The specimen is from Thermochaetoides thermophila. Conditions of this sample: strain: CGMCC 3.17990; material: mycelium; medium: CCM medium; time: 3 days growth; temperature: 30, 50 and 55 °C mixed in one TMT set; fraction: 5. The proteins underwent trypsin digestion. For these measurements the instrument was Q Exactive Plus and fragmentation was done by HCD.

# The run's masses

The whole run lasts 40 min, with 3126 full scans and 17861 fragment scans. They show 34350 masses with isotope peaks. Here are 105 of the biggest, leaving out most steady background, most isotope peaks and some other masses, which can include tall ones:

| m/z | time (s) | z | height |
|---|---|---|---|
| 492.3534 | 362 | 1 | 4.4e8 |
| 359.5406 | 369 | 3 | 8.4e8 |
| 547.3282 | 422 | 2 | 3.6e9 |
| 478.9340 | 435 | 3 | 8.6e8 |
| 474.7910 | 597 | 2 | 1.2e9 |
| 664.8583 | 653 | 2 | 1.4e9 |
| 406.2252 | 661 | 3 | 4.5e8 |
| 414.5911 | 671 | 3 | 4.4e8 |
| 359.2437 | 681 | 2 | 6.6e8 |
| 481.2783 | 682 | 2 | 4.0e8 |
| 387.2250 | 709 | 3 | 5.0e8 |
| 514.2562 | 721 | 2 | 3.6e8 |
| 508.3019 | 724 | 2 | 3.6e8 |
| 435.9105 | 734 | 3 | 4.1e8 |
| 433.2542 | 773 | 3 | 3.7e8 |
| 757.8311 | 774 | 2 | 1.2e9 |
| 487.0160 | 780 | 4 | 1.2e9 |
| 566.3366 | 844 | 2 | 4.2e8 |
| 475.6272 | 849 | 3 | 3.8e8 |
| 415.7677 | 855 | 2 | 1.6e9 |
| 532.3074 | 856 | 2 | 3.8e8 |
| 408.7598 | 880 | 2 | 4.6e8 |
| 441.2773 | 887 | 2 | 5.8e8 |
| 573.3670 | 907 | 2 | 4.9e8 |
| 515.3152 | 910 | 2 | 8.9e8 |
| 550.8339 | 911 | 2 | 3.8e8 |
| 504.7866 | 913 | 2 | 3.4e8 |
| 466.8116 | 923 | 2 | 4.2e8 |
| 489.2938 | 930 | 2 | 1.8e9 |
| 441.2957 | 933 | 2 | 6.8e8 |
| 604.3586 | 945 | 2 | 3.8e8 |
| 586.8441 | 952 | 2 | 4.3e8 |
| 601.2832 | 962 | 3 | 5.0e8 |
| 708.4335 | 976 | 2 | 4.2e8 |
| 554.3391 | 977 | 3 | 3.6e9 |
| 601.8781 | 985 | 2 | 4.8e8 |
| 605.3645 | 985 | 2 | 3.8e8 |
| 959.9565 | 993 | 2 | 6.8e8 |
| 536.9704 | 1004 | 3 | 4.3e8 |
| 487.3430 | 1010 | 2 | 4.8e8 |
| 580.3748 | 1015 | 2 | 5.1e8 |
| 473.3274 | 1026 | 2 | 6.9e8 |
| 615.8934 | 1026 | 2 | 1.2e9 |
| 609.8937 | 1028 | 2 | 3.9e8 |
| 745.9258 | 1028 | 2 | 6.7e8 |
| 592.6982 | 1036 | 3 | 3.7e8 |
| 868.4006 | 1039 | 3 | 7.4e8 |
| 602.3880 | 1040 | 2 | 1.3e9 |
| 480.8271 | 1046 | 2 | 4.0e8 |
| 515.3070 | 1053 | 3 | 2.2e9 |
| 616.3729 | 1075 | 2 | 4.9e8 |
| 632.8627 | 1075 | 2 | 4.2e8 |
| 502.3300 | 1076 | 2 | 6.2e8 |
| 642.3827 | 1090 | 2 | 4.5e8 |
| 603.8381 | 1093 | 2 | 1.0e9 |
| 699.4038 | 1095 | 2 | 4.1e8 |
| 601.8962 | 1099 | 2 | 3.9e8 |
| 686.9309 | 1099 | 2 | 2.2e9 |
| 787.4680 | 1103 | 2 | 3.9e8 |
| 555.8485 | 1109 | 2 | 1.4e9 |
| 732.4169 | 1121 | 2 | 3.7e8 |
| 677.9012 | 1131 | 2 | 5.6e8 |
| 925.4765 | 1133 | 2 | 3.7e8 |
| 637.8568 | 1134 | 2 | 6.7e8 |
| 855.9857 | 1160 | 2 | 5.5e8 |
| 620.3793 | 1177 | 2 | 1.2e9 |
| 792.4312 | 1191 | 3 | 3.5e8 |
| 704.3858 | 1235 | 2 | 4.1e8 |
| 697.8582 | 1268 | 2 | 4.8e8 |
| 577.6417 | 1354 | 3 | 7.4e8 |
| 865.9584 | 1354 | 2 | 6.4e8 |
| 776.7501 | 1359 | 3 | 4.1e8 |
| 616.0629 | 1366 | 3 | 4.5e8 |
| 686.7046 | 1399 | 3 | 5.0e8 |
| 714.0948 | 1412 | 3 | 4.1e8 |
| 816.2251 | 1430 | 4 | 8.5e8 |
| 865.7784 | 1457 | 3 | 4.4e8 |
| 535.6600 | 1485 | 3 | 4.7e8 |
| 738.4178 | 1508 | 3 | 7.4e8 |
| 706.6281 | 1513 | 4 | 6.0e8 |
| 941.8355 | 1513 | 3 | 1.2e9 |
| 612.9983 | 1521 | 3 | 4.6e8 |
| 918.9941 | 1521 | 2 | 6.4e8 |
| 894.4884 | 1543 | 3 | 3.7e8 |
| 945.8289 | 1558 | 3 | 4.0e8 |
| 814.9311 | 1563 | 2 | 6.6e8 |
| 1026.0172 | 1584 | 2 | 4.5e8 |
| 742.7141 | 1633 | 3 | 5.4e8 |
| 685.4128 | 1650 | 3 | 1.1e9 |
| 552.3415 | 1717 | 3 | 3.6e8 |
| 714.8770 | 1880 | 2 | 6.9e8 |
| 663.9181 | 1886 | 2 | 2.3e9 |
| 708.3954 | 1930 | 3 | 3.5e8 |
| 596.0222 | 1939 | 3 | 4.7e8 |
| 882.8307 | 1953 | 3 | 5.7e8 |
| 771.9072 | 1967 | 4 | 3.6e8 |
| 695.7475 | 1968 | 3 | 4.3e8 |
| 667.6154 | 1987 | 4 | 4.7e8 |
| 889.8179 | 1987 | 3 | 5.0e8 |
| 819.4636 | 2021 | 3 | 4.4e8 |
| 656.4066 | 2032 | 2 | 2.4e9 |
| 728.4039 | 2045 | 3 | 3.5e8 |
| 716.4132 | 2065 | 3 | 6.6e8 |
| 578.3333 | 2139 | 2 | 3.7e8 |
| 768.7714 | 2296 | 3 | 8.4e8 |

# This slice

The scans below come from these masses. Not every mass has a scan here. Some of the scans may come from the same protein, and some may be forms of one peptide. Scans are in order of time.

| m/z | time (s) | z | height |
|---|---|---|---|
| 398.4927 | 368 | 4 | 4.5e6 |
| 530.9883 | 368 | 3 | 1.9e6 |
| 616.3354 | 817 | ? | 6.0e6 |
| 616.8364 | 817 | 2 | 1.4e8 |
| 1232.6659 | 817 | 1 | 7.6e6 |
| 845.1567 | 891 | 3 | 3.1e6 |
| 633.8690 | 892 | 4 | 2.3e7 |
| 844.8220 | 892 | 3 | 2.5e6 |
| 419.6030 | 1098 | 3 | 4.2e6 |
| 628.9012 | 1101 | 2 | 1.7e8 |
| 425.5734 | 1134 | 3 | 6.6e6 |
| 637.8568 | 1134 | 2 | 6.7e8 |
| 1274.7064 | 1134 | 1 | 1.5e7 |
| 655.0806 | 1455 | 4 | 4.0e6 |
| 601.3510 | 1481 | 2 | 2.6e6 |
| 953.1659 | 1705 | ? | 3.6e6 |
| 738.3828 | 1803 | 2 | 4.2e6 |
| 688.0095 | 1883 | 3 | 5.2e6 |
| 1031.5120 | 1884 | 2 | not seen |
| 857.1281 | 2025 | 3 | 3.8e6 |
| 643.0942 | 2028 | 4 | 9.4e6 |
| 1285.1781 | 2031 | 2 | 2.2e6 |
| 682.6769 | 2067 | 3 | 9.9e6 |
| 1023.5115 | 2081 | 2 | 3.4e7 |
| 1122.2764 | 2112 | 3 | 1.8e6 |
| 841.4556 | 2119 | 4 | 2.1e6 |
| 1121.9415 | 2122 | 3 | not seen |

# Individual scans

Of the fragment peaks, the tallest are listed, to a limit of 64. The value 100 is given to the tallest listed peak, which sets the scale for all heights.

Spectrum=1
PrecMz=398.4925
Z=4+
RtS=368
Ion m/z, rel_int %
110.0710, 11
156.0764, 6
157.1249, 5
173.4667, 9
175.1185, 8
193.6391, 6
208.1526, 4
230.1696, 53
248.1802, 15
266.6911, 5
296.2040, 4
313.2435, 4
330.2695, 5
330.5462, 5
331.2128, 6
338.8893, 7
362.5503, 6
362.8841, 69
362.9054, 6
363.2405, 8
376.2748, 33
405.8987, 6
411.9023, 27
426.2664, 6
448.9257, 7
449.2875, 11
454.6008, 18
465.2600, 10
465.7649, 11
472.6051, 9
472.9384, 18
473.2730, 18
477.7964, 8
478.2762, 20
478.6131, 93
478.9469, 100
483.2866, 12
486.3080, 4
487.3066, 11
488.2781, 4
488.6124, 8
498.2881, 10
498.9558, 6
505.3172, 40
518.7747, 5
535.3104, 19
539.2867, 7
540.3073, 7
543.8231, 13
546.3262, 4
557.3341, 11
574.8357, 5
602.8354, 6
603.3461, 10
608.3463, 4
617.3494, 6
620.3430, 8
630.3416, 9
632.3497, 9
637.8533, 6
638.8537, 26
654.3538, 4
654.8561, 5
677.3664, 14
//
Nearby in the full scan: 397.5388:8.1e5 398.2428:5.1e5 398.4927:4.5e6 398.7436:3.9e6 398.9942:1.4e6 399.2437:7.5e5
Assigned peaks: 193.6391 b1++ | 230.1696 cleaved tag | 362.8841 b7+++ | 376.2748 y1 | 405.8987 b8+++ | 426.2664 b2-NH3 | 449.2875 b5-NH3++ | 477.7964 b6-NH3++ | 483.2866 b3-NH3 | 486.3080 b6++ | 487.3066 y2-H2O | 505.3172 y2 | 535.3104 b7-NH3++ | 540.3073 b4-NH3 | 543.8231 b7++ | 546.3262 y6++ | 557.3341 b4 | 574.8357 y7++ | 603.3461 y8++ | 608.3463 b8++ | 620.3430 y3 | 677.3664 y4
Proposed peptide: [+229.1629]-RGGGK[+229.1629]GDEK[+229.1629] (confident)
Source protein: Small ribosomal subunit protein uS5 (CTHT_0047910, G0SAV4, Chaetomium thermophilum)

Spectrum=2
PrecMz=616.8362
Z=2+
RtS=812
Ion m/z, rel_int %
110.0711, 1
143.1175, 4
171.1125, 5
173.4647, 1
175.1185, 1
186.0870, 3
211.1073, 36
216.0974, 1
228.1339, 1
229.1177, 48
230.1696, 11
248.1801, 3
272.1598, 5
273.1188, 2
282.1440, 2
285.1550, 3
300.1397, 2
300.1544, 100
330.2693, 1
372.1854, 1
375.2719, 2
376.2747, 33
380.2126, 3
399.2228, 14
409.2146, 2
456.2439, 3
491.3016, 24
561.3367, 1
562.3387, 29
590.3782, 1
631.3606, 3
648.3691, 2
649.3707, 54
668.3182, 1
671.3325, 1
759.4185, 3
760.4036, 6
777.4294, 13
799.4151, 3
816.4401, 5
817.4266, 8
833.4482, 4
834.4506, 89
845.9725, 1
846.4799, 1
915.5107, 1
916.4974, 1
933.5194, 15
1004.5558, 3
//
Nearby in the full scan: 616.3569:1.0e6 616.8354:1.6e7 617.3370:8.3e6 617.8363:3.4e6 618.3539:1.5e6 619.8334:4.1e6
Assigned peaks: 143.1175 internal-VA-CO | 171.1125 internal-VA | 186.0870 internal-GQ | 211.1073 b2-H2O | 216.0974 internal-QS | 228.1339 internal-AVG | 229.1177 b2 | 230.1696 cleaved tag | 272.1598 a3 | 273.1188 internal-GQS | 282.1440 b3-H2O | 285.1550 internal-VGQ | 300.1544 b3 | 372.1854 internal-VGQS | 376.2747 y1 | 380.2126 y5-H2O++ | 399.2228 b4 | 409.2146 y6-NH3++ | 456.2439 b5 | 491.3016 y2 | 562.3387 y3 | 631.3606 y4-H2O | 649.3707 y4 | 671.3325 b7 | 759.4185 y5-H2O | 760.4036 y5-NH3 | 777.4294 y5 | 816.4401 y6-H2O | 817.4266 y6-NH3 | 834.4506 y6 | 915.5107 y7-H2O | 916.4974 y7-NH3 | 933.5194 y7 | 1004.5558 y8
Proposed peptide: [+42.0106]-SVAVGQSADK[+229.1629] (confident)
Source protein: Prohibitin-like protein (CTHT_0006590, G0RYG3, Chaetomium thermophilum)

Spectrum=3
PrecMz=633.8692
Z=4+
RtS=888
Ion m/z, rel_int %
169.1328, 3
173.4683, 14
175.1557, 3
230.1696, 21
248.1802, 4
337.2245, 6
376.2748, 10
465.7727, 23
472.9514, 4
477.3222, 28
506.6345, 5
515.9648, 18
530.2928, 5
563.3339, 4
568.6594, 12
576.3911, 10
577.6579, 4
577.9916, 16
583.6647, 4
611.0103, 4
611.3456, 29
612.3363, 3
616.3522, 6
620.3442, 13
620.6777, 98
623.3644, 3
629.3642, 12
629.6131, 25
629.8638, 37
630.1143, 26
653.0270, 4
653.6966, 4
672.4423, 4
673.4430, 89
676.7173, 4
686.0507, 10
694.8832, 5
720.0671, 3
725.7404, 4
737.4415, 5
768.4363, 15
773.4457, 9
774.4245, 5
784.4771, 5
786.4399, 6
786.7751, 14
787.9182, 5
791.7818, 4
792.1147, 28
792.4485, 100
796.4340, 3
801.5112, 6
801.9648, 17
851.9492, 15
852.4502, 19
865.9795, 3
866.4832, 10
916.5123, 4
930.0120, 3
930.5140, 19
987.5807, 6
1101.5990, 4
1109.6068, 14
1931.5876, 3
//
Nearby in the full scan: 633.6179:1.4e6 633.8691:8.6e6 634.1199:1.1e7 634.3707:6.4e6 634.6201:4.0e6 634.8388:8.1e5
Assigned peaks: 230.1696 cleaved tag | 337.2245 y4++ | 376.2748 y1 | 465.7727 b6++ | 472.9514 b8+++ | 477.3222 y2 | 515.9648 b9+++ | 530.2928 b7++ | 576.3911 y3 | 577.9916 b10+++ | 616.3522 internal-EK[+229.1629]E | 620.6777 b11+++ | 629.3642 parent-H2O++++ | 629.6131 parent-NH3++++ | 629.8638 parent-NH3++++ isotope | 630.1143 parent-NH3++++ 2nd isotope | 653.0270 b12+++ | 673.4430 y4 | 686.0507 b13+++ | 737.4415 y8++ | 773.4457 b9++ | 784.4771 y5-NH3 | 801.9648 y9++ | 866.4832 b10++ | 930.5140 b11++ | 987.5807 y6
Proposed peptide: [+229.1629]-GGGK[+229.1629]GDEK[+229.1629]EWQPVTK[+229.1629] (confident)
Source protein: Small ribosomal subunit protein uS5 (CTHT_0047910, G0SAV4, Chaetomium thermophilum)

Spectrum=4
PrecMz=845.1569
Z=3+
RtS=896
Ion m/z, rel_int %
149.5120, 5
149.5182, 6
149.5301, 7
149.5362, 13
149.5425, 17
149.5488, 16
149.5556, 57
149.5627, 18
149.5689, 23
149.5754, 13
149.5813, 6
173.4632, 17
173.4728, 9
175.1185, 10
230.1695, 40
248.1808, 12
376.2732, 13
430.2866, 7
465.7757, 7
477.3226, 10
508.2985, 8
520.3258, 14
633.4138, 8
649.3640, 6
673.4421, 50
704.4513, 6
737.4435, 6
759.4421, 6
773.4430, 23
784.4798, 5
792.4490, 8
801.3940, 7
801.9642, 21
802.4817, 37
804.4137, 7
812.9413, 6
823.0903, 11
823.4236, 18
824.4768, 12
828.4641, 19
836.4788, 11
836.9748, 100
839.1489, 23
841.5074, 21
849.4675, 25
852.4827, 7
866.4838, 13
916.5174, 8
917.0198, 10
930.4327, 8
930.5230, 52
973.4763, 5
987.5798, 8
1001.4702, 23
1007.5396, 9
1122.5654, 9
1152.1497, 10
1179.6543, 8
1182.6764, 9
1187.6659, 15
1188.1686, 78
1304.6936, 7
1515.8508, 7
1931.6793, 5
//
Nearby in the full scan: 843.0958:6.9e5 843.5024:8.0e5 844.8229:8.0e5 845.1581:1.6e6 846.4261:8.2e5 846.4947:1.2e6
Assigned peaks: 230.1695 cleaved tag | 376.2732 y1 | 465.7757 b6++ | 477.3226 y2 | 673.4421 y4 | 737.4435 y8++ | 773.4430 b9++ | 784.4798 y5-NH3 | 801.9642 y9++ | 839.1489 parent-NH3+++ | 866.4838 b10++ | 987.5798 y6
Proposed peptide: [+229.1629]-GGGK[+229.1629]GDEK[+229.1629]EWQPVTK[+229.1629] via the M+1 peak (confident)
Source protein: Small ribosomal subunit protein uS5 (CTHT_0047910, G0SAV4, Chaetomium thermophilum)

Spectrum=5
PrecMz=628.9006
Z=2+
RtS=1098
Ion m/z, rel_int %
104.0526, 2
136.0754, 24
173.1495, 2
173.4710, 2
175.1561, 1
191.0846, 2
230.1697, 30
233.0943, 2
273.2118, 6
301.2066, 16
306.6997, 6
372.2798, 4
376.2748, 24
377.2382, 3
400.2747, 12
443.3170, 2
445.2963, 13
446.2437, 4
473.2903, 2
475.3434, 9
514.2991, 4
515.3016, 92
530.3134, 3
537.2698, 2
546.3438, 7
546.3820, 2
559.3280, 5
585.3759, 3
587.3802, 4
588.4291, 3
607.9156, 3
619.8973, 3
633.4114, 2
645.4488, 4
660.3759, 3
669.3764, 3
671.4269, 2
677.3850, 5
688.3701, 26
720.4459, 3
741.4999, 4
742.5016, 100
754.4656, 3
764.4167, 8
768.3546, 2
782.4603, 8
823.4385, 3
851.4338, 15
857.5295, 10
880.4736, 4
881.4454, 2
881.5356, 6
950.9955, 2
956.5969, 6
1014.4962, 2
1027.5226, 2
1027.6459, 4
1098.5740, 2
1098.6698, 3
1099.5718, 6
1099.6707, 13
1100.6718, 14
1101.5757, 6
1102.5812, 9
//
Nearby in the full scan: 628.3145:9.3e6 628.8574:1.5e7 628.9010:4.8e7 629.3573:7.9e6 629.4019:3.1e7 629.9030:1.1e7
Assigned peaks: 230.1697 cleaved tag | 273.2118 a1 | 301.2066 b1 | 372.2798 a2 | 376.2748 y1 | 400.2747 b2 | 475.3434 y2 | 515.3016 b3 | 588.4291 y3 | 619.8973 parent-H2O++ | 645.4488 y4 | 669.3764 b5 | 742.5016 y5 | 754.4656 a6 | 782.4603 b6 | 857.5295 y6 | 881.5356 b7 | 956.5969 y7
Proposed peptide: [+229.1629]-AVDPGLVK[+229.1629] (confident)
Source protein: Prohibitin-like protein (CTHT_0006590, G0RYG3, Chaetomium thermophilum)
Looks chimeric with: [+229.1629]-FC[+57.0215]SSGLK[+229.1629] (2+, m/z 628.86): 537.2698 b2 | 546.3820 y3 | 633.4114 y4 | 720.4459 y5 | 768.3546 b5 | 880.4736 y6

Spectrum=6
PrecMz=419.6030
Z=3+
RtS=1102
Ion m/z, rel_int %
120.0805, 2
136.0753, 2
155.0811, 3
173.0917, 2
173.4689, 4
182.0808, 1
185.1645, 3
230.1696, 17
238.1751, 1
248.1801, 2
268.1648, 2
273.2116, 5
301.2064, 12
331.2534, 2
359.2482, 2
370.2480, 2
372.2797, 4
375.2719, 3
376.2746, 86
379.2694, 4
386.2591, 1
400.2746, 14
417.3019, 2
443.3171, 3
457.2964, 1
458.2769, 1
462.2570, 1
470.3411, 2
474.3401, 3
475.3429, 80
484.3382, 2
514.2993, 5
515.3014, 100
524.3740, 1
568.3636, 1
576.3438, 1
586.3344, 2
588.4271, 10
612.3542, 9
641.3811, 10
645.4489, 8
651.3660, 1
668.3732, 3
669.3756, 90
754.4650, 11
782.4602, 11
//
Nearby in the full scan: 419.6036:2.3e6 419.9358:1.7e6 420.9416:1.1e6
The same neutral mass as scan 5, in a different charge state and at about the same time. Recurring here: scan 5's b2, b3, b5, b6, y1, y2, y3 and y4.
Assigned peaks: 155.0811 internal-PG | 230.1696 cleaved tag | 238.1751 y2++ | 268.1648 internal-PGL | 273.2116 a1 | 301.2064 b1 | 359.2482 y1-NH3 | 372.2797 a2 | 376.2746 y1 | 400.2746 b2 | 475.3429 y2 | 515.3014 b3 | 588.4271 y3 | 612.3542 b4 | 641.3811 a5 | 645.4489 y4 | 651.3660 b5-H2O | 669.3756 b5 | 754.4650 a6 | 782.4602 b6
Proposed peptide: [+229.1629]-AVDPGLVK[+229.1629] (confident)
Source protein: Prohibitin-like protein (CTHT_0006590, G0RYG3, Chaetomium thermophilum)

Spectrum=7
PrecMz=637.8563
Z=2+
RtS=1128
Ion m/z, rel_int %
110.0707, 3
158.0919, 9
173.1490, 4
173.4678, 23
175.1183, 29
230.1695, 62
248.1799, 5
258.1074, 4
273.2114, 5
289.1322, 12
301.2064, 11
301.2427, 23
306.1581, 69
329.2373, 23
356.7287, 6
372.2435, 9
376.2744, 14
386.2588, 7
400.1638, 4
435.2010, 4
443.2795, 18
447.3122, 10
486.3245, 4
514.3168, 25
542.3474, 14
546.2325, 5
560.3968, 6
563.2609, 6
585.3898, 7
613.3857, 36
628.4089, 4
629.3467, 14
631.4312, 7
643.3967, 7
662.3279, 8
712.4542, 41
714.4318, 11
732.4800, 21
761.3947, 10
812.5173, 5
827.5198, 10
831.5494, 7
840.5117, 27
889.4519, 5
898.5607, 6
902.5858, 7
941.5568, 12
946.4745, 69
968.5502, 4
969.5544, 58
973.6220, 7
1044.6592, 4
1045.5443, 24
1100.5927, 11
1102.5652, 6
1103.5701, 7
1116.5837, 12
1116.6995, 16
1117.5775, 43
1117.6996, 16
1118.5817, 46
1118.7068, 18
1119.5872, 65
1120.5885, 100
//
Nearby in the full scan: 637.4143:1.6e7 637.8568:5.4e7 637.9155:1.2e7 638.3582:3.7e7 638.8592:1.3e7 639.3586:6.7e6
Assigned peaks: 158.0919 y1-NH3 | 175.1183 y1 | 230.1695 cleaved tag | 258.1074 internal-QE | 289.1322 y2-NH3 | 301.2427 a1 | 306.1581 y2 | 329.2373 b1 | 386.2588 b2 | 435.2010 y3 | 486.3245 a3 | 514.3168 b3 | 546.2325 y4-NH3 | 563.2609 y4 | 585.3898 a4 | 613.3857 b4 | 629.3467 parent-NH3++ | 662.3279 y5 | 712.4542 b5 | 761.3947 y6 | 812.5173 a6 | 840.5117 b6 | 889.4519 y7 | 941.5568 a7 | 946.4745 y8 | 969.5544 b7 | 1100.5927 b8
Proposed peptide: [+229.1629]-VGQVVQEMR (confident)
Source protein: Elongation factor 2 (CTHT_0033570, G0S5T7, Chaetomium thermophilum)
Looks chimeric with: [+229.1629]-AAAVTALAK[+229.1629] (2+, m/z 637.41): 372.2435 b2 | 376.2744 y1 | 443.2795 b3 | 447.3122 y2 | 542.3474 b4 | 560.3968 y3 | 631.4312 y4 | 643.3967 b5 | 714.4318 b6 | 732.4800 y5 | 827.5198 b7 | 831.5494 y6 | 902.5858 y7 | 973.6220 y8

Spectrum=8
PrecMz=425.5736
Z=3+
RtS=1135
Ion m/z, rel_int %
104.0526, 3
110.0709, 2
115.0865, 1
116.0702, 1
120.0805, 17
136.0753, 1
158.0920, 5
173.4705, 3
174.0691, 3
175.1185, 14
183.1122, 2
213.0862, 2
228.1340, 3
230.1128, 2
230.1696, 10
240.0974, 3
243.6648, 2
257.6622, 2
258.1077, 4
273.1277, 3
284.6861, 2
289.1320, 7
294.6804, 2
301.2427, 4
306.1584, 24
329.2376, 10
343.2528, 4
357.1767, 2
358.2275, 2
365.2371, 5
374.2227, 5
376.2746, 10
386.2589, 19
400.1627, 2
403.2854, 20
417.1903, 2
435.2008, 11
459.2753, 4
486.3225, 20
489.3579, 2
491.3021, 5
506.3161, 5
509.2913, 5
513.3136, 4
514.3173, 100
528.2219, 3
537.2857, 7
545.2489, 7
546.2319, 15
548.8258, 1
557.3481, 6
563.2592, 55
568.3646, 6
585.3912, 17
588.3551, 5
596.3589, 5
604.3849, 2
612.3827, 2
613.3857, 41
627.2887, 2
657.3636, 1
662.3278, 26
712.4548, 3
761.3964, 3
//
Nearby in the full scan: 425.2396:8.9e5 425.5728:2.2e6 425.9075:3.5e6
Same neutral mass as scan 7, in a different charge state and at about the same time. Recurring here: scan 7's b4, b5, y1, y2, y3, y4, y5 and y6.
Assigned peaks: 104.0526 Imm-M | 158.0920 y1-NH3 | 175.1185 y1 | 228.1340 internal-QV | 230.1128 internal-QE-CO | 230.1696 cleaved tag | 240.0974 internal-QE-H2O | 258.1077 internal-QE | 273.1277 y4-H2O++ | 289.1320 y2-NH3 | 301.2427 a1 | 306.1584 y2 | 329.2376 b1 | 357.1767 internal-VQE | 386.2589 b2 | 417.1903 y3-H2O | 435.2008 y3 | 486.3225 a3 | 514.3173 b3 | 545.2489 y4-H2O | 546.2319 y4-NH3 | 563.2592 y4 | 585.3912 a4 | 596.3589 b4-NH3 | 613.3857 b4 | 662.3278 y5 | 712.4548 b5 | 761.3964 y6
Proposed peptide: [+229.1629]-VGQVVQEMR (confident)
Source protein: Elongation factor 2 (CTHT_0033570, G0S5T7, Chaetomium thermophilum)

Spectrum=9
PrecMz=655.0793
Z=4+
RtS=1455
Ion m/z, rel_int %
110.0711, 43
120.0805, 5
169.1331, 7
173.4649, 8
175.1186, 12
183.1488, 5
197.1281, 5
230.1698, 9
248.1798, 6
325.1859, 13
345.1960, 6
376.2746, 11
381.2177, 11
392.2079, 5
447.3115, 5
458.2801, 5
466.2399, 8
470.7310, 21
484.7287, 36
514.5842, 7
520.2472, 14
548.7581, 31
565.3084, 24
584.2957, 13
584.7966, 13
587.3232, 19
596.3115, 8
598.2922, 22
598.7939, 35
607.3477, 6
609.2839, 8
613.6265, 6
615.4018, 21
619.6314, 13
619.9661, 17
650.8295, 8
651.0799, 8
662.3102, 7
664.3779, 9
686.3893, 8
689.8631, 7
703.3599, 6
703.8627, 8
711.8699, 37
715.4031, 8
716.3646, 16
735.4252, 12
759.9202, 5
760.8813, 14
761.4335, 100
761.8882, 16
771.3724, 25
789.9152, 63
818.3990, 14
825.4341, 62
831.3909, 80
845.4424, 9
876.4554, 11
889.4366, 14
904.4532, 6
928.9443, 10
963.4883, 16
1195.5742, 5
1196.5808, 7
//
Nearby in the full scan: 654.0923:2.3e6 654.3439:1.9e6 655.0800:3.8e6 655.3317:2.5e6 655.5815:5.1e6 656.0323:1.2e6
Assigned peaks: nothing assigned
Proposed peptide: unknown

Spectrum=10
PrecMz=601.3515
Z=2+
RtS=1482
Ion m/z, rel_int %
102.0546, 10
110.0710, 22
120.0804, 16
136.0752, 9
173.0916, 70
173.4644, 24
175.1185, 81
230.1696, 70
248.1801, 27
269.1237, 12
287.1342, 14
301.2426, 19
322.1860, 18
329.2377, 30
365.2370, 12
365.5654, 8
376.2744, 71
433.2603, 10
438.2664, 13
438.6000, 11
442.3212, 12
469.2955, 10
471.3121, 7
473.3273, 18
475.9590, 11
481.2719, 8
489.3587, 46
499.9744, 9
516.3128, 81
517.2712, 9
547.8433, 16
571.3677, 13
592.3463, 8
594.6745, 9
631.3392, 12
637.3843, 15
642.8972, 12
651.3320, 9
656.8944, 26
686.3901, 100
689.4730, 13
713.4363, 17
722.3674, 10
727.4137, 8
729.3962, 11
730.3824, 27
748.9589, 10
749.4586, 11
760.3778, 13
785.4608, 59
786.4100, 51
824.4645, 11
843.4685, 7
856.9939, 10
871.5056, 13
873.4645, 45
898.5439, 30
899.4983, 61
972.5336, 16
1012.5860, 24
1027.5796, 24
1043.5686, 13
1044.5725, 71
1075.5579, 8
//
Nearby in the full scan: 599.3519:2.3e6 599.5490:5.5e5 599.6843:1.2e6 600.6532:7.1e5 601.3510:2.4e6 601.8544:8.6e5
Assigned peaks: 102.0546 Imm-E | 175.1185 y1 | 230.1696 cleaved tag | 287.1342 y2-NH3 | 301.2426 a1 | 329.2377 b1 | 442.3212 b2 | 516.3128 y4 | 571.3677 b3 | 592.3463 parent-H2O++ | 631.3392 y5 | 686.3901 b4 | 760.3778 y6 | 785.4608 b5 | 873.4645 y7 | 898.5439 b6 | 1027.5796 b7
Proposed peptide: [+229.1629]-VLQ[+0.9840]DVIER (confident)
Source protein: Prohibitin-like protein (CTHT_0006590, G0RYG3, Chaetomium thermophilum)

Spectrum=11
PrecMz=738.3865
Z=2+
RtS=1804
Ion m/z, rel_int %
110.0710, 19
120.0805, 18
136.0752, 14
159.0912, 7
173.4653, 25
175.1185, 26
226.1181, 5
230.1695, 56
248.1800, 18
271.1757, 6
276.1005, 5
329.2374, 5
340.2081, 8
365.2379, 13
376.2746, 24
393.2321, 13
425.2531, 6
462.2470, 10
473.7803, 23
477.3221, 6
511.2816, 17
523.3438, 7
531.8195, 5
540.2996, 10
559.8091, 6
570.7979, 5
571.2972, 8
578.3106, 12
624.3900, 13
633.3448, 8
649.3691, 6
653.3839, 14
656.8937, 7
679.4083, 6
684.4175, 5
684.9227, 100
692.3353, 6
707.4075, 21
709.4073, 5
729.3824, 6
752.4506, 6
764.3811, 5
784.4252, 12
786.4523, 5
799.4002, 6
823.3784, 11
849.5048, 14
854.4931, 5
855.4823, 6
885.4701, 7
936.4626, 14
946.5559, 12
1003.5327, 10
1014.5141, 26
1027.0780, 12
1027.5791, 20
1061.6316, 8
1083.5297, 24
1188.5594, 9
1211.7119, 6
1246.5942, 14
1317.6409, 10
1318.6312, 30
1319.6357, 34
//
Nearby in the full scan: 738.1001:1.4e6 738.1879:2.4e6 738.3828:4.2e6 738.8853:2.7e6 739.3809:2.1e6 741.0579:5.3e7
Assigned peaks: nothing assigned
Proposed peptide: no peptide assigned

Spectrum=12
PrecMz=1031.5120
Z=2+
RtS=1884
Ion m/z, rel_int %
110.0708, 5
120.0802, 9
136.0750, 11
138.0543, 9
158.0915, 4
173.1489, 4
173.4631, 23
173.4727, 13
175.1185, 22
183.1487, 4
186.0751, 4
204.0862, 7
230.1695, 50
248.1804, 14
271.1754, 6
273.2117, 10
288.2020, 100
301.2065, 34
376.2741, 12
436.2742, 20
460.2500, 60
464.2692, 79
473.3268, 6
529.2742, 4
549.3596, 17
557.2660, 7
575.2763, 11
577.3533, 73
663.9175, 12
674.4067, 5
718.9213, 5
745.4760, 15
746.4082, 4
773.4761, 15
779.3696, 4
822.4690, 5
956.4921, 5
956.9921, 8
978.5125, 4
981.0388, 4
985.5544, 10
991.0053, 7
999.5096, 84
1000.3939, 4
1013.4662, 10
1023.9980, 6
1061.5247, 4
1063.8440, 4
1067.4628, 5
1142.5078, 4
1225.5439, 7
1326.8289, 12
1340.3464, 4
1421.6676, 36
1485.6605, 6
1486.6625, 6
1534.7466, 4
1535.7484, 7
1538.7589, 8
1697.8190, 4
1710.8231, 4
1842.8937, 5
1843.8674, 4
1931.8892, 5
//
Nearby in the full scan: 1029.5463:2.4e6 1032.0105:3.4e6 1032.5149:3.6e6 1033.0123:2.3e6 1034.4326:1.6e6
Assigned peaks: 120.0802 Imm-F | 136.0750 Imm-Y | 158.0915 y1-NH3 | 175.1185 y1 | 230.1695 cleaved tag | 271.1754 y2-NH3 | 273.2117 a1 | 288.2020 y2 | 301.2065 b1 | 436.2742 a2 | 460.2500 y4 | 464.2692 b2 | 549.3596 a3 | 557.2660 y5-H2O | 575.2763 y5 | 577.3533 b3 | 674.4067 b4 | 745.4760 a5 | 773.4761 b5 | 779.3696 y7 | 985.5544 b7-CH4SO | 999.5096 parent-CH4SO++ | 1013.4662 y9 | 1142.5078 y10 | 1225.5439 y11-CH4SO | 1421.6676 y13-CH4SO | 1485.6605 y13 | 1486.6625 y13 isotope | 1534.7466 y14-CH4SO | 1535.7484 y14-CH4SO isotope | 1538.7589 b12-CH4SO | 1697.8190 y15-CH4SO | 1710.8231 b14-CH4SO
Proposed peptide: [+229.1629]-AYLPVM[+15.9949]ESFGFN[+0.9840]GDLR (confident)
Source protein: Elongation factor 2 (CTHT_0033570, G0S5T7, Chaetomium thermophilum)

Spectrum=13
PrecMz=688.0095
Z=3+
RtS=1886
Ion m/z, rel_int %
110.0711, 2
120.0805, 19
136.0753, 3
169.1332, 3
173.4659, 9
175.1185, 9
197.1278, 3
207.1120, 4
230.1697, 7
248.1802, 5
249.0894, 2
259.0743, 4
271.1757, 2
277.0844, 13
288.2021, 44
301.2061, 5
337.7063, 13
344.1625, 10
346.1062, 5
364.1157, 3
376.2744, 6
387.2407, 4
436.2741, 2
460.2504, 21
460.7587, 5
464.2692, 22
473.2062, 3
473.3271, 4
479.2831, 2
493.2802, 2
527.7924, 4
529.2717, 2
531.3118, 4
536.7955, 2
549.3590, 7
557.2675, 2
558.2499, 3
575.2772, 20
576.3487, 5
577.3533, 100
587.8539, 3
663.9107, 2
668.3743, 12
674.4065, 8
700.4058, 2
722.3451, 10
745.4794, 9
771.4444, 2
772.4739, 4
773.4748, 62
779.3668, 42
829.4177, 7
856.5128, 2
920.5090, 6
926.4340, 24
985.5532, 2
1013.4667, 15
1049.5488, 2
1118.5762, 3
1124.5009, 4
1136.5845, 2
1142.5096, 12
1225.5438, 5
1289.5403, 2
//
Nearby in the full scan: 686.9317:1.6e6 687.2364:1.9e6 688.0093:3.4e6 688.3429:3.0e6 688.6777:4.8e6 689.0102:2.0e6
Same neutral mass as scan 12, at another charge and at about the same time. The peaks in common include scan 12's b5, y1, y2, y4, y5, y7, y9 and y10.
Assigned peaks: 120.0805 Imm-F | 136.0753 Imm-Y | 169.1332 internal-PV-CO | 175.1185 y1 | 197.1278 internal-PV | 230.1697 cleaved tag | 249.0894 internal-M[+15.9949]E-CO | 259.0743 internal-M[+15.9949]E-H2O | 271.1757 y2-NH3 | 277.0844 internal-M[+15.9949]E | 288.2021 y2 | 301.2061 b1 | 344.1625 internal-PVM[+15.9949] | 346.1062 internal-M[+15.9949]ES-H2O | 364.1157 internal-M[+15.9949]ES | 436.2741 a2 | 460.2504 y4 | 464.2692 b2 | 473.2062 internal-PVM[+15.9949]E | 549.3590 a3 | 557.2675 y5-H2O | 558.2499 y5-NH3 | 575.2772 y5 | 577.3533 b3 | 674.4065 b4 | 722.3451 y6 | 745.4794 a5 | 773.4748 b5 | 779.3668 y7 | 856.5128 b6-CH4SO | 920.5090 b6 | 926.4340 y8 | 985.5532 b7-CH4SO | 1013.4667 y9 | 1049.5488 b7 | 1118.5762 b8-H2O | 1124.5009 y10-H2O | 1136.5845 b8 | 1142.5096 y10 | 1225.5438 y11-CH4SO | 1289.5403 y11
Proposed peptide: [+229.1629]-AYLPVM[+15.9949]ESFGFN[+0.9840]GDLR (confident)
Source protein: Elongation factor 2 (CTHT_0033570, G0S5T7, Chaetomium thermophilum)

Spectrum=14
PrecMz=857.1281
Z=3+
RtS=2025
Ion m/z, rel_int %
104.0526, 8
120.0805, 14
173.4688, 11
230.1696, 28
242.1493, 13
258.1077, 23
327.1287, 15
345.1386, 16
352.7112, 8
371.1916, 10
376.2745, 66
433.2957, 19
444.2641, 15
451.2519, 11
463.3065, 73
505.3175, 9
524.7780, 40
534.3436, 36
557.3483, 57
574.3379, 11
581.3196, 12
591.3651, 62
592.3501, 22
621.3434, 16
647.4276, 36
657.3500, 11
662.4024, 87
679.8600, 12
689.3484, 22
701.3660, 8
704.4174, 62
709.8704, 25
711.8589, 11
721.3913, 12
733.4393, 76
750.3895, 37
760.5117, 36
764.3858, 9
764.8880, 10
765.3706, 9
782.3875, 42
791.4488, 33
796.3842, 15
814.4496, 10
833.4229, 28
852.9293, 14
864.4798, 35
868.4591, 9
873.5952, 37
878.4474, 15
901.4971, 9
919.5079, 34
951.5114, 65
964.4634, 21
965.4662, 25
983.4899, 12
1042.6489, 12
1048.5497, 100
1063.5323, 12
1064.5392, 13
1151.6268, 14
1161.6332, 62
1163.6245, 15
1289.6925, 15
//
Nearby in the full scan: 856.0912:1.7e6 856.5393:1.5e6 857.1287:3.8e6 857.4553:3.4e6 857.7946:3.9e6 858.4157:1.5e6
Assigned peaks: 104.0526 Imm-M | 120.0805 Imm-F | 230.1696 cleaved tag | 242.1493 internal-LQ | 258.1077 internal-QE | 327.1287 internal-SQE-H2O | 345.1386 internal-SQE | 371.1916 internal-QEL | 376.2745 y1 | 444.2641 b2 | 463.3065 y2 | 557.3483 b3 | 574.3379 y3-NH3 | 591.3651 y3 | 662.4024 y4 | 704.4174 b4 | 733.4393 y5 | 791.4488 b5 | 864.4798 y6 | 901.4971 b6-H2O | 919.5079 b6 | 951.5114 y7 | 1048.5497 b7 | 1151.6268 y9 | 1161.6332 b8 | 1289.6925 b9
Proposed peptide: [+229.1629]-DVIFSQELQESLSMAAQSK[+229.1629] (fairly confident)
Source protein: Prohibitin-like protein (CTHT_0006590, G0RYG3, Chaetomium thermophilum)

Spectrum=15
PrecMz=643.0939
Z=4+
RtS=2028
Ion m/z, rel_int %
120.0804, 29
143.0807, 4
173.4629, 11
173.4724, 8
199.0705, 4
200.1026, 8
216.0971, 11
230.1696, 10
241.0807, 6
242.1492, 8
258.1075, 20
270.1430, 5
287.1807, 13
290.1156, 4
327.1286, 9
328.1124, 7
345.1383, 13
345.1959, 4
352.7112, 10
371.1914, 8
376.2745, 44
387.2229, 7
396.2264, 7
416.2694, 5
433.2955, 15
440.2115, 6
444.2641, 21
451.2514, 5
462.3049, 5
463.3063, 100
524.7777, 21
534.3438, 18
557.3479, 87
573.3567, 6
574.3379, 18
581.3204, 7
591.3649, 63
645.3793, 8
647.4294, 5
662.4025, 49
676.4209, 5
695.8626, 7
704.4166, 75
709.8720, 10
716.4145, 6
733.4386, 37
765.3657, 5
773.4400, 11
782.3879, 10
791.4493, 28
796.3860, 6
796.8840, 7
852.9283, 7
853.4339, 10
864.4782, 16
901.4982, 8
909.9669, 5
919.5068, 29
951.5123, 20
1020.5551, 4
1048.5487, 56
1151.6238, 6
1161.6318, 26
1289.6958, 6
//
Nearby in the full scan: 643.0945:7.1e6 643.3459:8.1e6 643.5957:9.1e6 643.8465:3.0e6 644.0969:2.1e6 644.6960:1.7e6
Same neutral mass as scan 14, in a different charge state and at about the same time. Recurring here: scan 14's y1, y2, y3, y4, y5, y6, y7 and y9.
Assigned peaks: 120.0804 Imm-F | 143.0807 internal-AA | 200.1026 internal-AQ | 216.0971 internal-SQ | 230.1696 cleaved tag | 242.1492 internal-LQ | 258.1075 internal-QE | 287.1807 y3-H2O++ | 290.1156 internal-SMA | 327.1286 internal-SQE-H2O | 345.1383 internal-SQE | 345.1959 b1 | 371.1914 internal-QEL | 376.2745 y1 | 416.2694 a2 | 444.2641 b2 | 463.3063 y2 | 557.3479 b3 | 573.3567 y3-H2O | 574.3379 y3-NH3 | 591.3649 y3 | 645.3793 y4-NH3 | 662.4025 y4 | 676.4209 a4 | 695.8626 y11-H2O++ | 704.4166 b4 | 716.4145 y5-NH3 | 733.4386 y5 | 773.4400 b5-H2O | 791.4493 b5 | 864.4782 y6 | 901.4982 b6-H2O | 919.5068 b6 | 951.5123 y7 | 1020.5551 a7 | 1048.5487 b7 | 1151.6238 y9 | 1161.6318 b8 | 1289.6958 b9
Proposed peptide: [+229.1629]-DVIFSQELQESLSMAAQSK[+229.1629] (confident)
Source protein: Prohibitin-like protein (CTHT_0006590, G0RYG3, Chaetomium thermophilum)

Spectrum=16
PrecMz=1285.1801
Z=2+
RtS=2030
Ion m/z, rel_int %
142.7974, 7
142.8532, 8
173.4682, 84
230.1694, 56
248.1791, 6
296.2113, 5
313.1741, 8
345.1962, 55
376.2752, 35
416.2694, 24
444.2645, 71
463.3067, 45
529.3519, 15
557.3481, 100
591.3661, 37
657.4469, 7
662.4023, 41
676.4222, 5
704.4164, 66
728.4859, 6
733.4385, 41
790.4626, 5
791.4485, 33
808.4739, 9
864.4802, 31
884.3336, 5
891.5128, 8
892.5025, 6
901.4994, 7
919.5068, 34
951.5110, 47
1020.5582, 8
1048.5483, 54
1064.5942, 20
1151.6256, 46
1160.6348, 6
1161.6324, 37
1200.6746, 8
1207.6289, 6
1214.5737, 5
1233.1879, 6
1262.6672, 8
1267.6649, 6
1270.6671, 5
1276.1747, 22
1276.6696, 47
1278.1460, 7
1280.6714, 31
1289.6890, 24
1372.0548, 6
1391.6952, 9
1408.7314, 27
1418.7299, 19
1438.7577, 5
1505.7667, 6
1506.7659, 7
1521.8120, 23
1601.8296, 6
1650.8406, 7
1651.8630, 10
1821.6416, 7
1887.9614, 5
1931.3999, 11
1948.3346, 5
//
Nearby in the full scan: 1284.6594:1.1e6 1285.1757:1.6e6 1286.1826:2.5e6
Same neutral mass as scan 15, in a different charge state and at about the same time. The peaks in common include that scan's y1, y2, y3, y4, y5, y6, y7 and y9.
Assigned peaks: 230.1694 cleaved tag | 345.1962 b1 | 376.2752 y1 | 416.2694 a2 | 444.2645 b2 | 463.3067 y2 | 529.3519 a3 | 557.3481 b3 | 591.3661 y3 | 662.4023 y4 | 676.4222 a4 | 704.4164 b4 | 733.4385 y5 | 791.4485 b5 | 864.4802 y6 | 891.5128 a6 | 901.4994 b6-H2O | 919.5068 b6 | 951.5110 y7 | 1020.5582 a7 | 1048.5483 b7 | 1064.5942 y8 | 1151.6256 y9 | 1161.6324 b8 | 1262.6672 y10-H2O | 1276.1747 parent-H2O++ | 1276.6696 parent-NH3++ | 1280.6714 y10 | 1289.6890 b9 | 1391.6952 y11-NH3 | 1408.7314 y11 | 1418.7299 b10 | 1505.7667 b11 | 1506.7659 b11 isotope | 1521.8120 y12 | 1601.8296 b12-NH3 | 1650.8406 y13
Proposed peptide: [+229.1629]-DVIFSQELQESLSMAAQSK[+229.1629] (confident)
Source protein: Prohibitin-like protein (CTHT_0006590, G0RYG3, Chaetomium thermophilum)

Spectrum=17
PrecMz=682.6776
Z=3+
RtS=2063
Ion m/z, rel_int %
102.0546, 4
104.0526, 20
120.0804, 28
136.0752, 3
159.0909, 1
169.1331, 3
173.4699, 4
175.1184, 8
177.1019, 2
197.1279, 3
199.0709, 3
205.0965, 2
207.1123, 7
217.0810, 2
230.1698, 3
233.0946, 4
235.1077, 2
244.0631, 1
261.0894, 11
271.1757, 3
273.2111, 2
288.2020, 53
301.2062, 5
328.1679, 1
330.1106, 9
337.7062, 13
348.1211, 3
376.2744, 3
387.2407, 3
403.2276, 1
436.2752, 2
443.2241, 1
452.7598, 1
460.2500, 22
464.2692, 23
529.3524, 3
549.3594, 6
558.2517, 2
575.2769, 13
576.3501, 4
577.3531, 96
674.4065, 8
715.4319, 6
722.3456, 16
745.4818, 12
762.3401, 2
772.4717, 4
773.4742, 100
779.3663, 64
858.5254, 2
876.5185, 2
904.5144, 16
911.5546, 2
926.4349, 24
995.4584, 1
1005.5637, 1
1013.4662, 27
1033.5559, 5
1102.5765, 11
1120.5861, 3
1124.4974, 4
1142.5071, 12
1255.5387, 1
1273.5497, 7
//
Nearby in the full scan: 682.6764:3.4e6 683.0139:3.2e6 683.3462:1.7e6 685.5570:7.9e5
Compared with scan 13, the neutral mass is about 16.00 Da lighter. Recurring here: scan 13's y2, y4, y5, y6, y7, y8, y9 and y10. Shifted by that mass: scan 13's b6 to 904.5144, b7 to 1033.5559, b8 to 1120.5861, y11 to 1273.5497.
Assigned peaks: 102.0546 Imm-E | 104.0526 Imm-M | 120.0804 Imm-F | 136.0752 Imm-Y | 169.1331 internal-PV-CO | 175.1184 y1 | 177.1019 internal-FG-CO | 197.1279 internal-PV | 199.0709 internal-ES-H2O | 205.0965 internal-FG | 207.1123 internal-SF-CO | 217.0810 internal-ES | 230.1698 cleaved tag | 233.0946 internal-ME-CO | 235.1077 internal-SF | 261.0894 internal-ME | 271.1757 y2-NH3 | 273.2111 a1 | 288.2020 y2 | 301.2062 b1 | 328.1679 internal-PVM | 330.1106 internal-MES-H2O | 348.1211 internal-MES | 403.2276 y3 | 436.2752 a2 | 443.2241 y4-NH3 | 460.2500 y4 | 464.2692 b2 | 549.3594 a3 | 558.2517 y5-NH3 | 575.2769 y5 | 577.3531 b3 | 674.4065 b4 | 722.3456 y6 | 745.4818 a5 | 762.3401 y7-NH3 | 773.4742 b5 | 779.3663 y7 | 876.5185 a6 | 904.5144 b6 | 926.4349 y8 | 995.4584 y9-H2O | 1005.5637 a7 | 1013.4662 y9 | 1033.5559 b7 | 1102.5765 b8-H2O | 1120.5861 b8 | 1124.4974 y10-H2O | 1142.5071 y10 | 1255.5387 y11-H2O | 1273.5497 y11
Proposed peptide: [+229.1629]-AYLPVMESFGFN[+0.9840]GDLR (confident)
Source protein: Elongation factor 2 (CTHT_0033570, G0S5T7, Chaetomium thermophilum)

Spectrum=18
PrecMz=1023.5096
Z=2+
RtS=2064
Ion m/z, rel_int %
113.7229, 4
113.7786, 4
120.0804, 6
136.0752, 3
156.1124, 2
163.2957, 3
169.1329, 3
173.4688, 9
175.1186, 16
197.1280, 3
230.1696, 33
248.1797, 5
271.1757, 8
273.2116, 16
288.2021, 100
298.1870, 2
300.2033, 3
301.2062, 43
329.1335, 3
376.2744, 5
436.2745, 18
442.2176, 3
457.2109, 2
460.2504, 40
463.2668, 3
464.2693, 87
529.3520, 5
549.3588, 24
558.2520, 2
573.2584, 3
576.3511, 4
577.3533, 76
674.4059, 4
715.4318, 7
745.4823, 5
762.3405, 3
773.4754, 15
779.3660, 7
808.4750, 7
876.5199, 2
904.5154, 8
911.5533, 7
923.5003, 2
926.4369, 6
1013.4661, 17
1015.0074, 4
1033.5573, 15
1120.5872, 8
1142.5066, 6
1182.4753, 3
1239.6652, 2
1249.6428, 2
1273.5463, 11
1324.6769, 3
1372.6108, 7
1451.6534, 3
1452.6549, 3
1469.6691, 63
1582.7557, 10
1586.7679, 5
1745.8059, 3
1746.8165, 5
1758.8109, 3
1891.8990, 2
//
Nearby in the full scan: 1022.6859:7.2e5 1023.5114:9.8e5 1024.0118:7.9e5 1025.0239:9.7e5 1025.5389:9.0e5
Same neutral mass as scan 17, at another charge and at about the same time. Recurring here: scan 17's y1, y2, y4, y7, y8, y9, y10 and y11.
Assigned peaks: 120.0804 Imm-F | 136.0752 Imm-Y | 169.1329 internal-PV-CO | 175.1186 y1 | 197.1280 internal-PV | 230.1696 cleaved tag | 271.1757 y2-NH3 | 273.2116 a1 | 288.2021 y2 | 301.2062 b1 | 436.2745 a2 | 457.2109 internal-PVME | 460.2504 y4 | 464.2693 b2 | 549.3588 a3 | 558.2520 y5-NH3 | 577.3533 b3 | 674.4059 b4 | 745.4823 a5 | 762.3405 y7-NH3 | 773.4754 b5 | 779.3660 y7 | 876.5199 a6 | 904.5154 b6 | 926.4369 y8 | 1013.4661 y9 | 1033.5573 b7 | 1120.5872 b8 | 1142.5066 y10 | 1249.6428 b9-H2O | 1273.5463 y11 | 1324.6769 b10 | 1372.6108 y12 | 1451.6534 y13-H2O | 1452.6549 y13-NH3 | 1469.6691 y13 | 1582.7557 y14 | 1586.7679 b12 | 1745.8059 y15 | 1746.8165 y15 isotope | 1758.8109 b14
Proposed peptide: [+229.1629]-AYLPVMESFGFN[+0.9840]GDLR (confident)
Source protein: Elongation factor 2 (CTHT_0033570, G0S5T7, Chaetomium thermophilum)

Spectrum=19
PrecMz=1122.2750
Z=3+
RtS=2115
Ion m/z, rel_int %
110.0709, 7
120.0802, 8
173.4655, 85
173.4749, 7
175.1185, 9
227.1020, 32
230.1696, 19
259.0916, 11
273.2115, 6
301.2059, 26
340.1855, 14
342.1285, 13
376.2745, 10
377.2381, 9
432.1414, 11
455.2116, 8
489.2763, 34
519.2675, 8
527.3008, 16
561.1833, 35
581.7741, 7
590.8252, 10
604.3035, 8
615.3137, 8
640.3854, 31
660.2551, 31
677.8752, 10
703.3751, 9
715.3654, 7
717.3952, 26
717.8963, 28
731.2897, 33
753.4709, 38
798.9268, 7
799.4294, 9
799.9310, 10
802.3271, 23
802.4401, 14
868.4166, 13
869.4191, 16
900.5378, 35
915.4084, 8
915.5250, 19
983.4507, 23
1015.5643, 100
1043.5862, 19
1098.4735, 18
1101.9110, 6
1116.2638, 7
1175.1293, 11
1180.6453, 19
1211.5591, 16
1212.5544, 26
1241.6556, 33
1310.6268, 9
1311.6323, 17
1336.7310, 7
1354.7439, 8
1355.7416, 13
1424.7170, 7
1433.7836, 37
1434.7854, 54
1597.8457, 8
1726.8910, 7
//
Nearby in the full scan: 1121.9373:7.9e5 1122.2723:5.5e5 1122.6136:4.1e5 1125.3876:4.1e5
Assigned peaks: 110.0709 Imm-H | 120.0802 Imm-F | 175.1185 y1 | 227.1020 internal-PE | 230.1696 cleaved tag | 273.2115 a1 | 301.2059 b1 | 340.1855 internal-PEI | 342.1285 internal-DPE | 455.2116 internal-DPEI | 489.2763 y4 | 519.2675 internal-PGVHQ | 527.3008 b3 | 590.8252 y10++ | 604.3035 y5 | 640.3854 b4 | 703.3751 y6 | 715.3654 internal-PEILFD | 717.3952 y13++ | 717.8963 y13++ isotope | 753.4709 b5 | 798.9268 y14++ | 799.4294 y14++ isotope | 799.9310 y14++ 2nd isotope | 802.4401 y7 | 900.5378 b6 | 915.5250 y8 | 1015.5643 b7 | 1043.5862 y9 | 1180.6453 y10 | 1241.6556 b9 | 1336.7310 y12 | 1354.7439 b10 | 1355.7416 b10 isotope | 1433.7836 y13 | 1434.7854 y13 isotope
Proposed peptide: [+229.1629]-APEILFDPEIIGLEYPGVHQIVVDSINR via the M+2 peak (confident)
Source protein: Centractin (CTHT_0062690, G0SE70, Chaetomium thermophilum)

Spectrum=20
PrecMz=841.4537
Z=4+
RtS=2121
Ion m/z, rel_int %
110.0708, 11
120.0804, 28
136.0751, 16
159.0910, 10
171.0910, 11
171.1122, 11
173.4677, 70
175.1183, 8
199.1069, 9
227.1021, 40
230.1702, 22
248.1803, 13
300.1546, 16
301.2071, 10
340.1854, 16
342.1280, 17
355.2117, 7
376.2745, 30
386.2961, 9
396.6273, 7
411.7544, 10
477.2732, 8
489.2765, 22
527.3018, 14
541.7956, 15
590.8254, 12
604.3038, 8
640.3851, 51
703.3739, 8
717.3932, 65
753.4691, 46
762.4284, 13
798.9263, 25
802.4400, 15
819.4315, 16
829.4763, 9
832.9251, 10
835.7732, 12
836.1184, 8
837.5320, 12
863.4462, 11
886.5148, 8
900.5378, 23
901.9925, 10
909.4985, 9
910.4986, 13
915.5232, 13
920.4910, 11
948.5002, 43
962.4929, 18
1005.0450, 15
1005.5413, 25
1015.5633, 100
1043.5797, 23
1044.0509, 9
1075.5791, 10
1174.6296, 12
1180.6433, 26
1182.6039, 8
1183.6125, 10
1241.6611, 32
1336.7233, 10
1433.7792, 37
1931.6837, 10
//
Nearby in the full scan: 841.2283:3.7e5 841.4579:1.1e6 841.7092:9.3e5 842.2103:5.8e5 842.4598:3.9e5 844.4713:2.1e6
Assigned peaks: 110.0708 Imm-H | 120.0804 Imm-F | 136.0751 Imm-Y | 171.1122 internal-IG | 175.1183 y1 | 199.1069 internal-PE-CO | 227.1021 internal-PE | 230.1702 cleaved tag | 300.1546 internal-GLE | 301.2071 b1 | 340.1854 internal-PEI | 342.1280 internal-DPE | 489.2765 y4 | 527.3018 b3 | 590.8254 y10++ | 604.3038 y5 | 640.3851 b4 | 703.3739 y6 | 717.3932 y13++ | 753.4691 b5 | 798.9263 y14++ | 802.4400 y7 | 863.4462 y15++ | 900.5378 b6 | 915.5232 y8 | 948.5002 y17++ | 1005.0450 y18++ | 1005.5413 y18++ isotope | 1015.5633 b7 | 1043.5797 y9 | 1174.6296 y21++ | 1180.6433 y10 | 1241.6611 b9 | 1336.7233 y12 | 1433.7792 y13
Proposed peptide: [+229.1629]-APEILFDPEIIGLEYPGVHQIVVDSINR (fairly confident)
Source protein: Centractin (CTHT_0062690, G0SE70, Chaetomium thermophilum)

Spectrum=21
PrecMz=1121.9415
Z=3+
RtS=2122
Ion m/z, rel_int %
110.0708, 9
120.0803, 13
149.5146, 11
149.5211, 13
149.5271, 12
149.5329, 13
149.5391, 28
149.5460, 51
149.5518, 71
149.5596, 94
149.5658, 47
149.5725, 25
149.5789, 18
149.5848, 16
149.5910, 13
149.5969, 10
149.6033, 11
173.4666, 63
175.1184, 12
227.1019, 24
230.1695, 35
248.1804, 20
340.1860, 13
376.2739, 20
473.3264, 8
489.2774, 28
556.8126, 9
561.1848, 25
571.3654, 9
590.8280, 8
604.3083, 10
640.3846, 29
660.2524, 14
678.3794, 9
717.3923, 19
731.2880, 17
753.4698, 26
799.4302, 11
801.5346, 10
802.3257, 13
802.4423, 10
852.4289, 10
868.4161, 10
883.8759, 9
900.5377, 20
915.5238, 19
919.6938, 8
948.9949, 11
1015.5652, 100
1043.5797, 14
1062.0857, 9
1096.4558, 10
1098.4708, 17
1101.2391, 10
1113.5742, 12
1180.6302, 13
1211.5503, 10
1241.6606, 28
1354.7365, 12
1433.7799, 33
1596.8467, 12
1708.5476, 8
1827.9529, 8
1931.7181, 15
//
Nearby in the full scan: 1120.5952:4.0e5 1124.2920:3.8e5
Assigned peaks: 110.0708 Imm-H | 120.0803 Imm-F | 175.1184 y1 | 230.1695 cleaved tag | 340.1860 internal-PEI | 489.2774 y4 | 590.8280 y10++ | 604.3083 y5 | 640.3846 b4 | 717.3923 y13++ | 753.4698 b5 | 802.4423 y7 | 900.5377 b6 | 915.5238 y8 | 1015.5652 b7 | 1043.5797 y9 | 1180.6302 y10 | 1241.6606 b9 | 1354.7365 b10 | 1433.7799 y13 | 1596.8467 y14
Proposed peptide: [+229.1629]-APEILFDPEIIGLEYPGVHQIVVDSINR via the M+1 peak (confident)
Source protein: Centractin (CTHT_0062690, G0SE70, Chaetomium thermophilum)

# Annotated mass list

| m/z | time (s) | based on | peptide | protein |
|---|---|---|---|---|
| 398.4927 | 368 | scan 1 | [+229.1629]-RGGGK[+229.1629]GDEK[+229.1629] | Small ribosomal subunit protein uS5 (G0SAV4) |
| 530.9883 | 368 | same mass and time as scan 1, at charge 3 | [+229.1629]-RGGGK[+229.1629]GDEK[+229.1629] | Small ribosomal subunit protein uS5 (G0SAV4) |
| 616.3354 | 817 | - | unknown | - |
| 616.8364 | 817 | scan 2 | [+42.0106]-SVAVGQSADK[+229.1629] | Prohibitin-like protein (G0RYG3) |
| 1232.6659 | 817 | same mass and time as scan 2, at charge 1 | [+42.0106]-SVAVGQSADK[+229.1629] | Prohibitin-like protein (G0RYG3) |
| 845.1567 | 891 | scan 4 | [+229.1629]-GGGK[+229.1629]GDEK[+229.1629]EWQPVTK[+229.1629] via the M+1 peak | Small ribosomal subunit protein uS5 (G0SAV4) |
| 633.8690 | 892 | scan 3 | [+229.1629]-GGGK[+229.1629]GDEK[+229.1629]EWQPVTK[+229.1629] | Small ribosomal subunit protein uS5 (G0SAV4) |
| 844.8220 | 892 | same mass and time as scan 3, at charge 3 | [+229.1629]-GGGK[+229.1629]GDEK[+229.1629]EWQPVTK[+229.1629] | Small ribosomal subunit protein uS5 (G0SAV4) |
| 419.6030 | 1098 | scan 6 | [+229.1629]-AVDPGLVK[+229.1629] | Prohibitin-like protein (G0RYG3) |
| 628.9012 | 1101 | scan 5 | [+229.1629]-AVDPGLVK[+229.1629] | Prohibitin-like protein (G0RYG3) |
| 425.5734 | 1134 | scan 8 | [+229.1629]-VGQVVQEMR | Elongation factor 2 (G0S5T7) |
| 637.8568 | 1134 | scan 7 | [+229.1629]-VGQVVQEMR | Elongation factor 2 (G0S5T7) |
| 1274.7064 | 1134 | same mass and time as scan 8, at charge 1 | [+229.1629]-VGQVVQEMR | Elongation factor 2 (G0S5T7) |
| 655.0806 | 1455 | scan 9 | unknown | - |
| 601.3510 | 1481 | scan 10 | [+229.1629]-VLQ[+0.9840]DVIER | Prohibitin-like protein (G0RYG3) |
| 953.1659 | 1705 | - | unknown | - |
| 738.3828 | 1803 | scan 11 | unknown | - |
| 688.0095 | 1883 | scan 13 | [+229.1629]-AYLPVM[+15.9949]ESFGFN[+0.9840]GDLR | Elongation factor 2 (G0S5T7) |
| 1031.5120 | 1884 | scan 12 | [+229.1629]-AYLPVM[+15.9949]ESFGFN[+0.9840]GDLR | Elongation factor 2 (G0S5T7) |
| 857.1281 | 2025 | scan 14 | [+229.1629]-DVIFSQELQESLSMAAQSK[+229.1629] | Prohibitin-like protein (G0RYG3) |
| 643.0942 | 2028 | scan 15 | [+229.1629]-DVIFSQELQESLSMAAQSK[+229.1629] | Prohibitin-like protein (G0RYG3) |
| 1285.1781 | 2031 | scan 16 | [+229.1629]-DVIFSQELQESLSMAAQSK[+229.1629] | Prohibitin-like protein (G0RYG3) |
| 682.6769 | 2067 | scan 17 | [+229.1629]-AYLPVMESFGFN[+0.9840]GDLR | Elongation factor 2 (G0S5T7) |
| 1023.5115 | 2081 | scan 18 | [+229.1629]-AYLPVMESFGFN[+0.9840]GDLR | Elongation factor 2 (G0S5T7) |
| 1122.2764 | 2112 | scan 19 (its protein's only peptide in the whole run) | [+229.1629]-APEILFDPEIIGLEYPGVHQIVVDSINR via the M+2 peak | Centractin (G0SE70) (rests on one peptide) |
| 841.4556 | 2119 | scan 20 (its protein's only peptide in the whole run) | [+229.1629]-APEILFDPEIIGLEYPGVHQIVVDSINR | Centractin (G0SE70) (rests on one peptide) |
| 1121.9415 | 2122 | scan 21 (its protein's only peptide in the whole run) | [+229.1629]-APEILFDPEIIGLEYPGVHQIVVDSINR via the M+1 peak | Centractin (G0SE70) (rests on one peptide) |

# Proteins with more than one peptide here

- Scans 1, 3 and 4: 2 peptides of Small ribosomal subunit protein uS5 (CTHT_0047910, G0SAV4, Chaetomium thermophilum). These scans cover residues 33-48 of its 263 residues.
- Scans 2, 5, 6, 10, 14, 15 and 16: 4 peptides of Prohibitin-like protein (CTHT_0006590, G0RYG3, Chaetomium thermophilum). These scans cover residues 2-11, 106-113, 189-196 and 226-244 of its 361 residues.
- Scans 7, 8, 12, 13, 17 and 18: 2 peptides of Elongation factor 2 (CTHT_0033570, G0S5T7, Chaetomium thermophilum). These scans cover residues 772-787 and 818-826 of its 845 residues.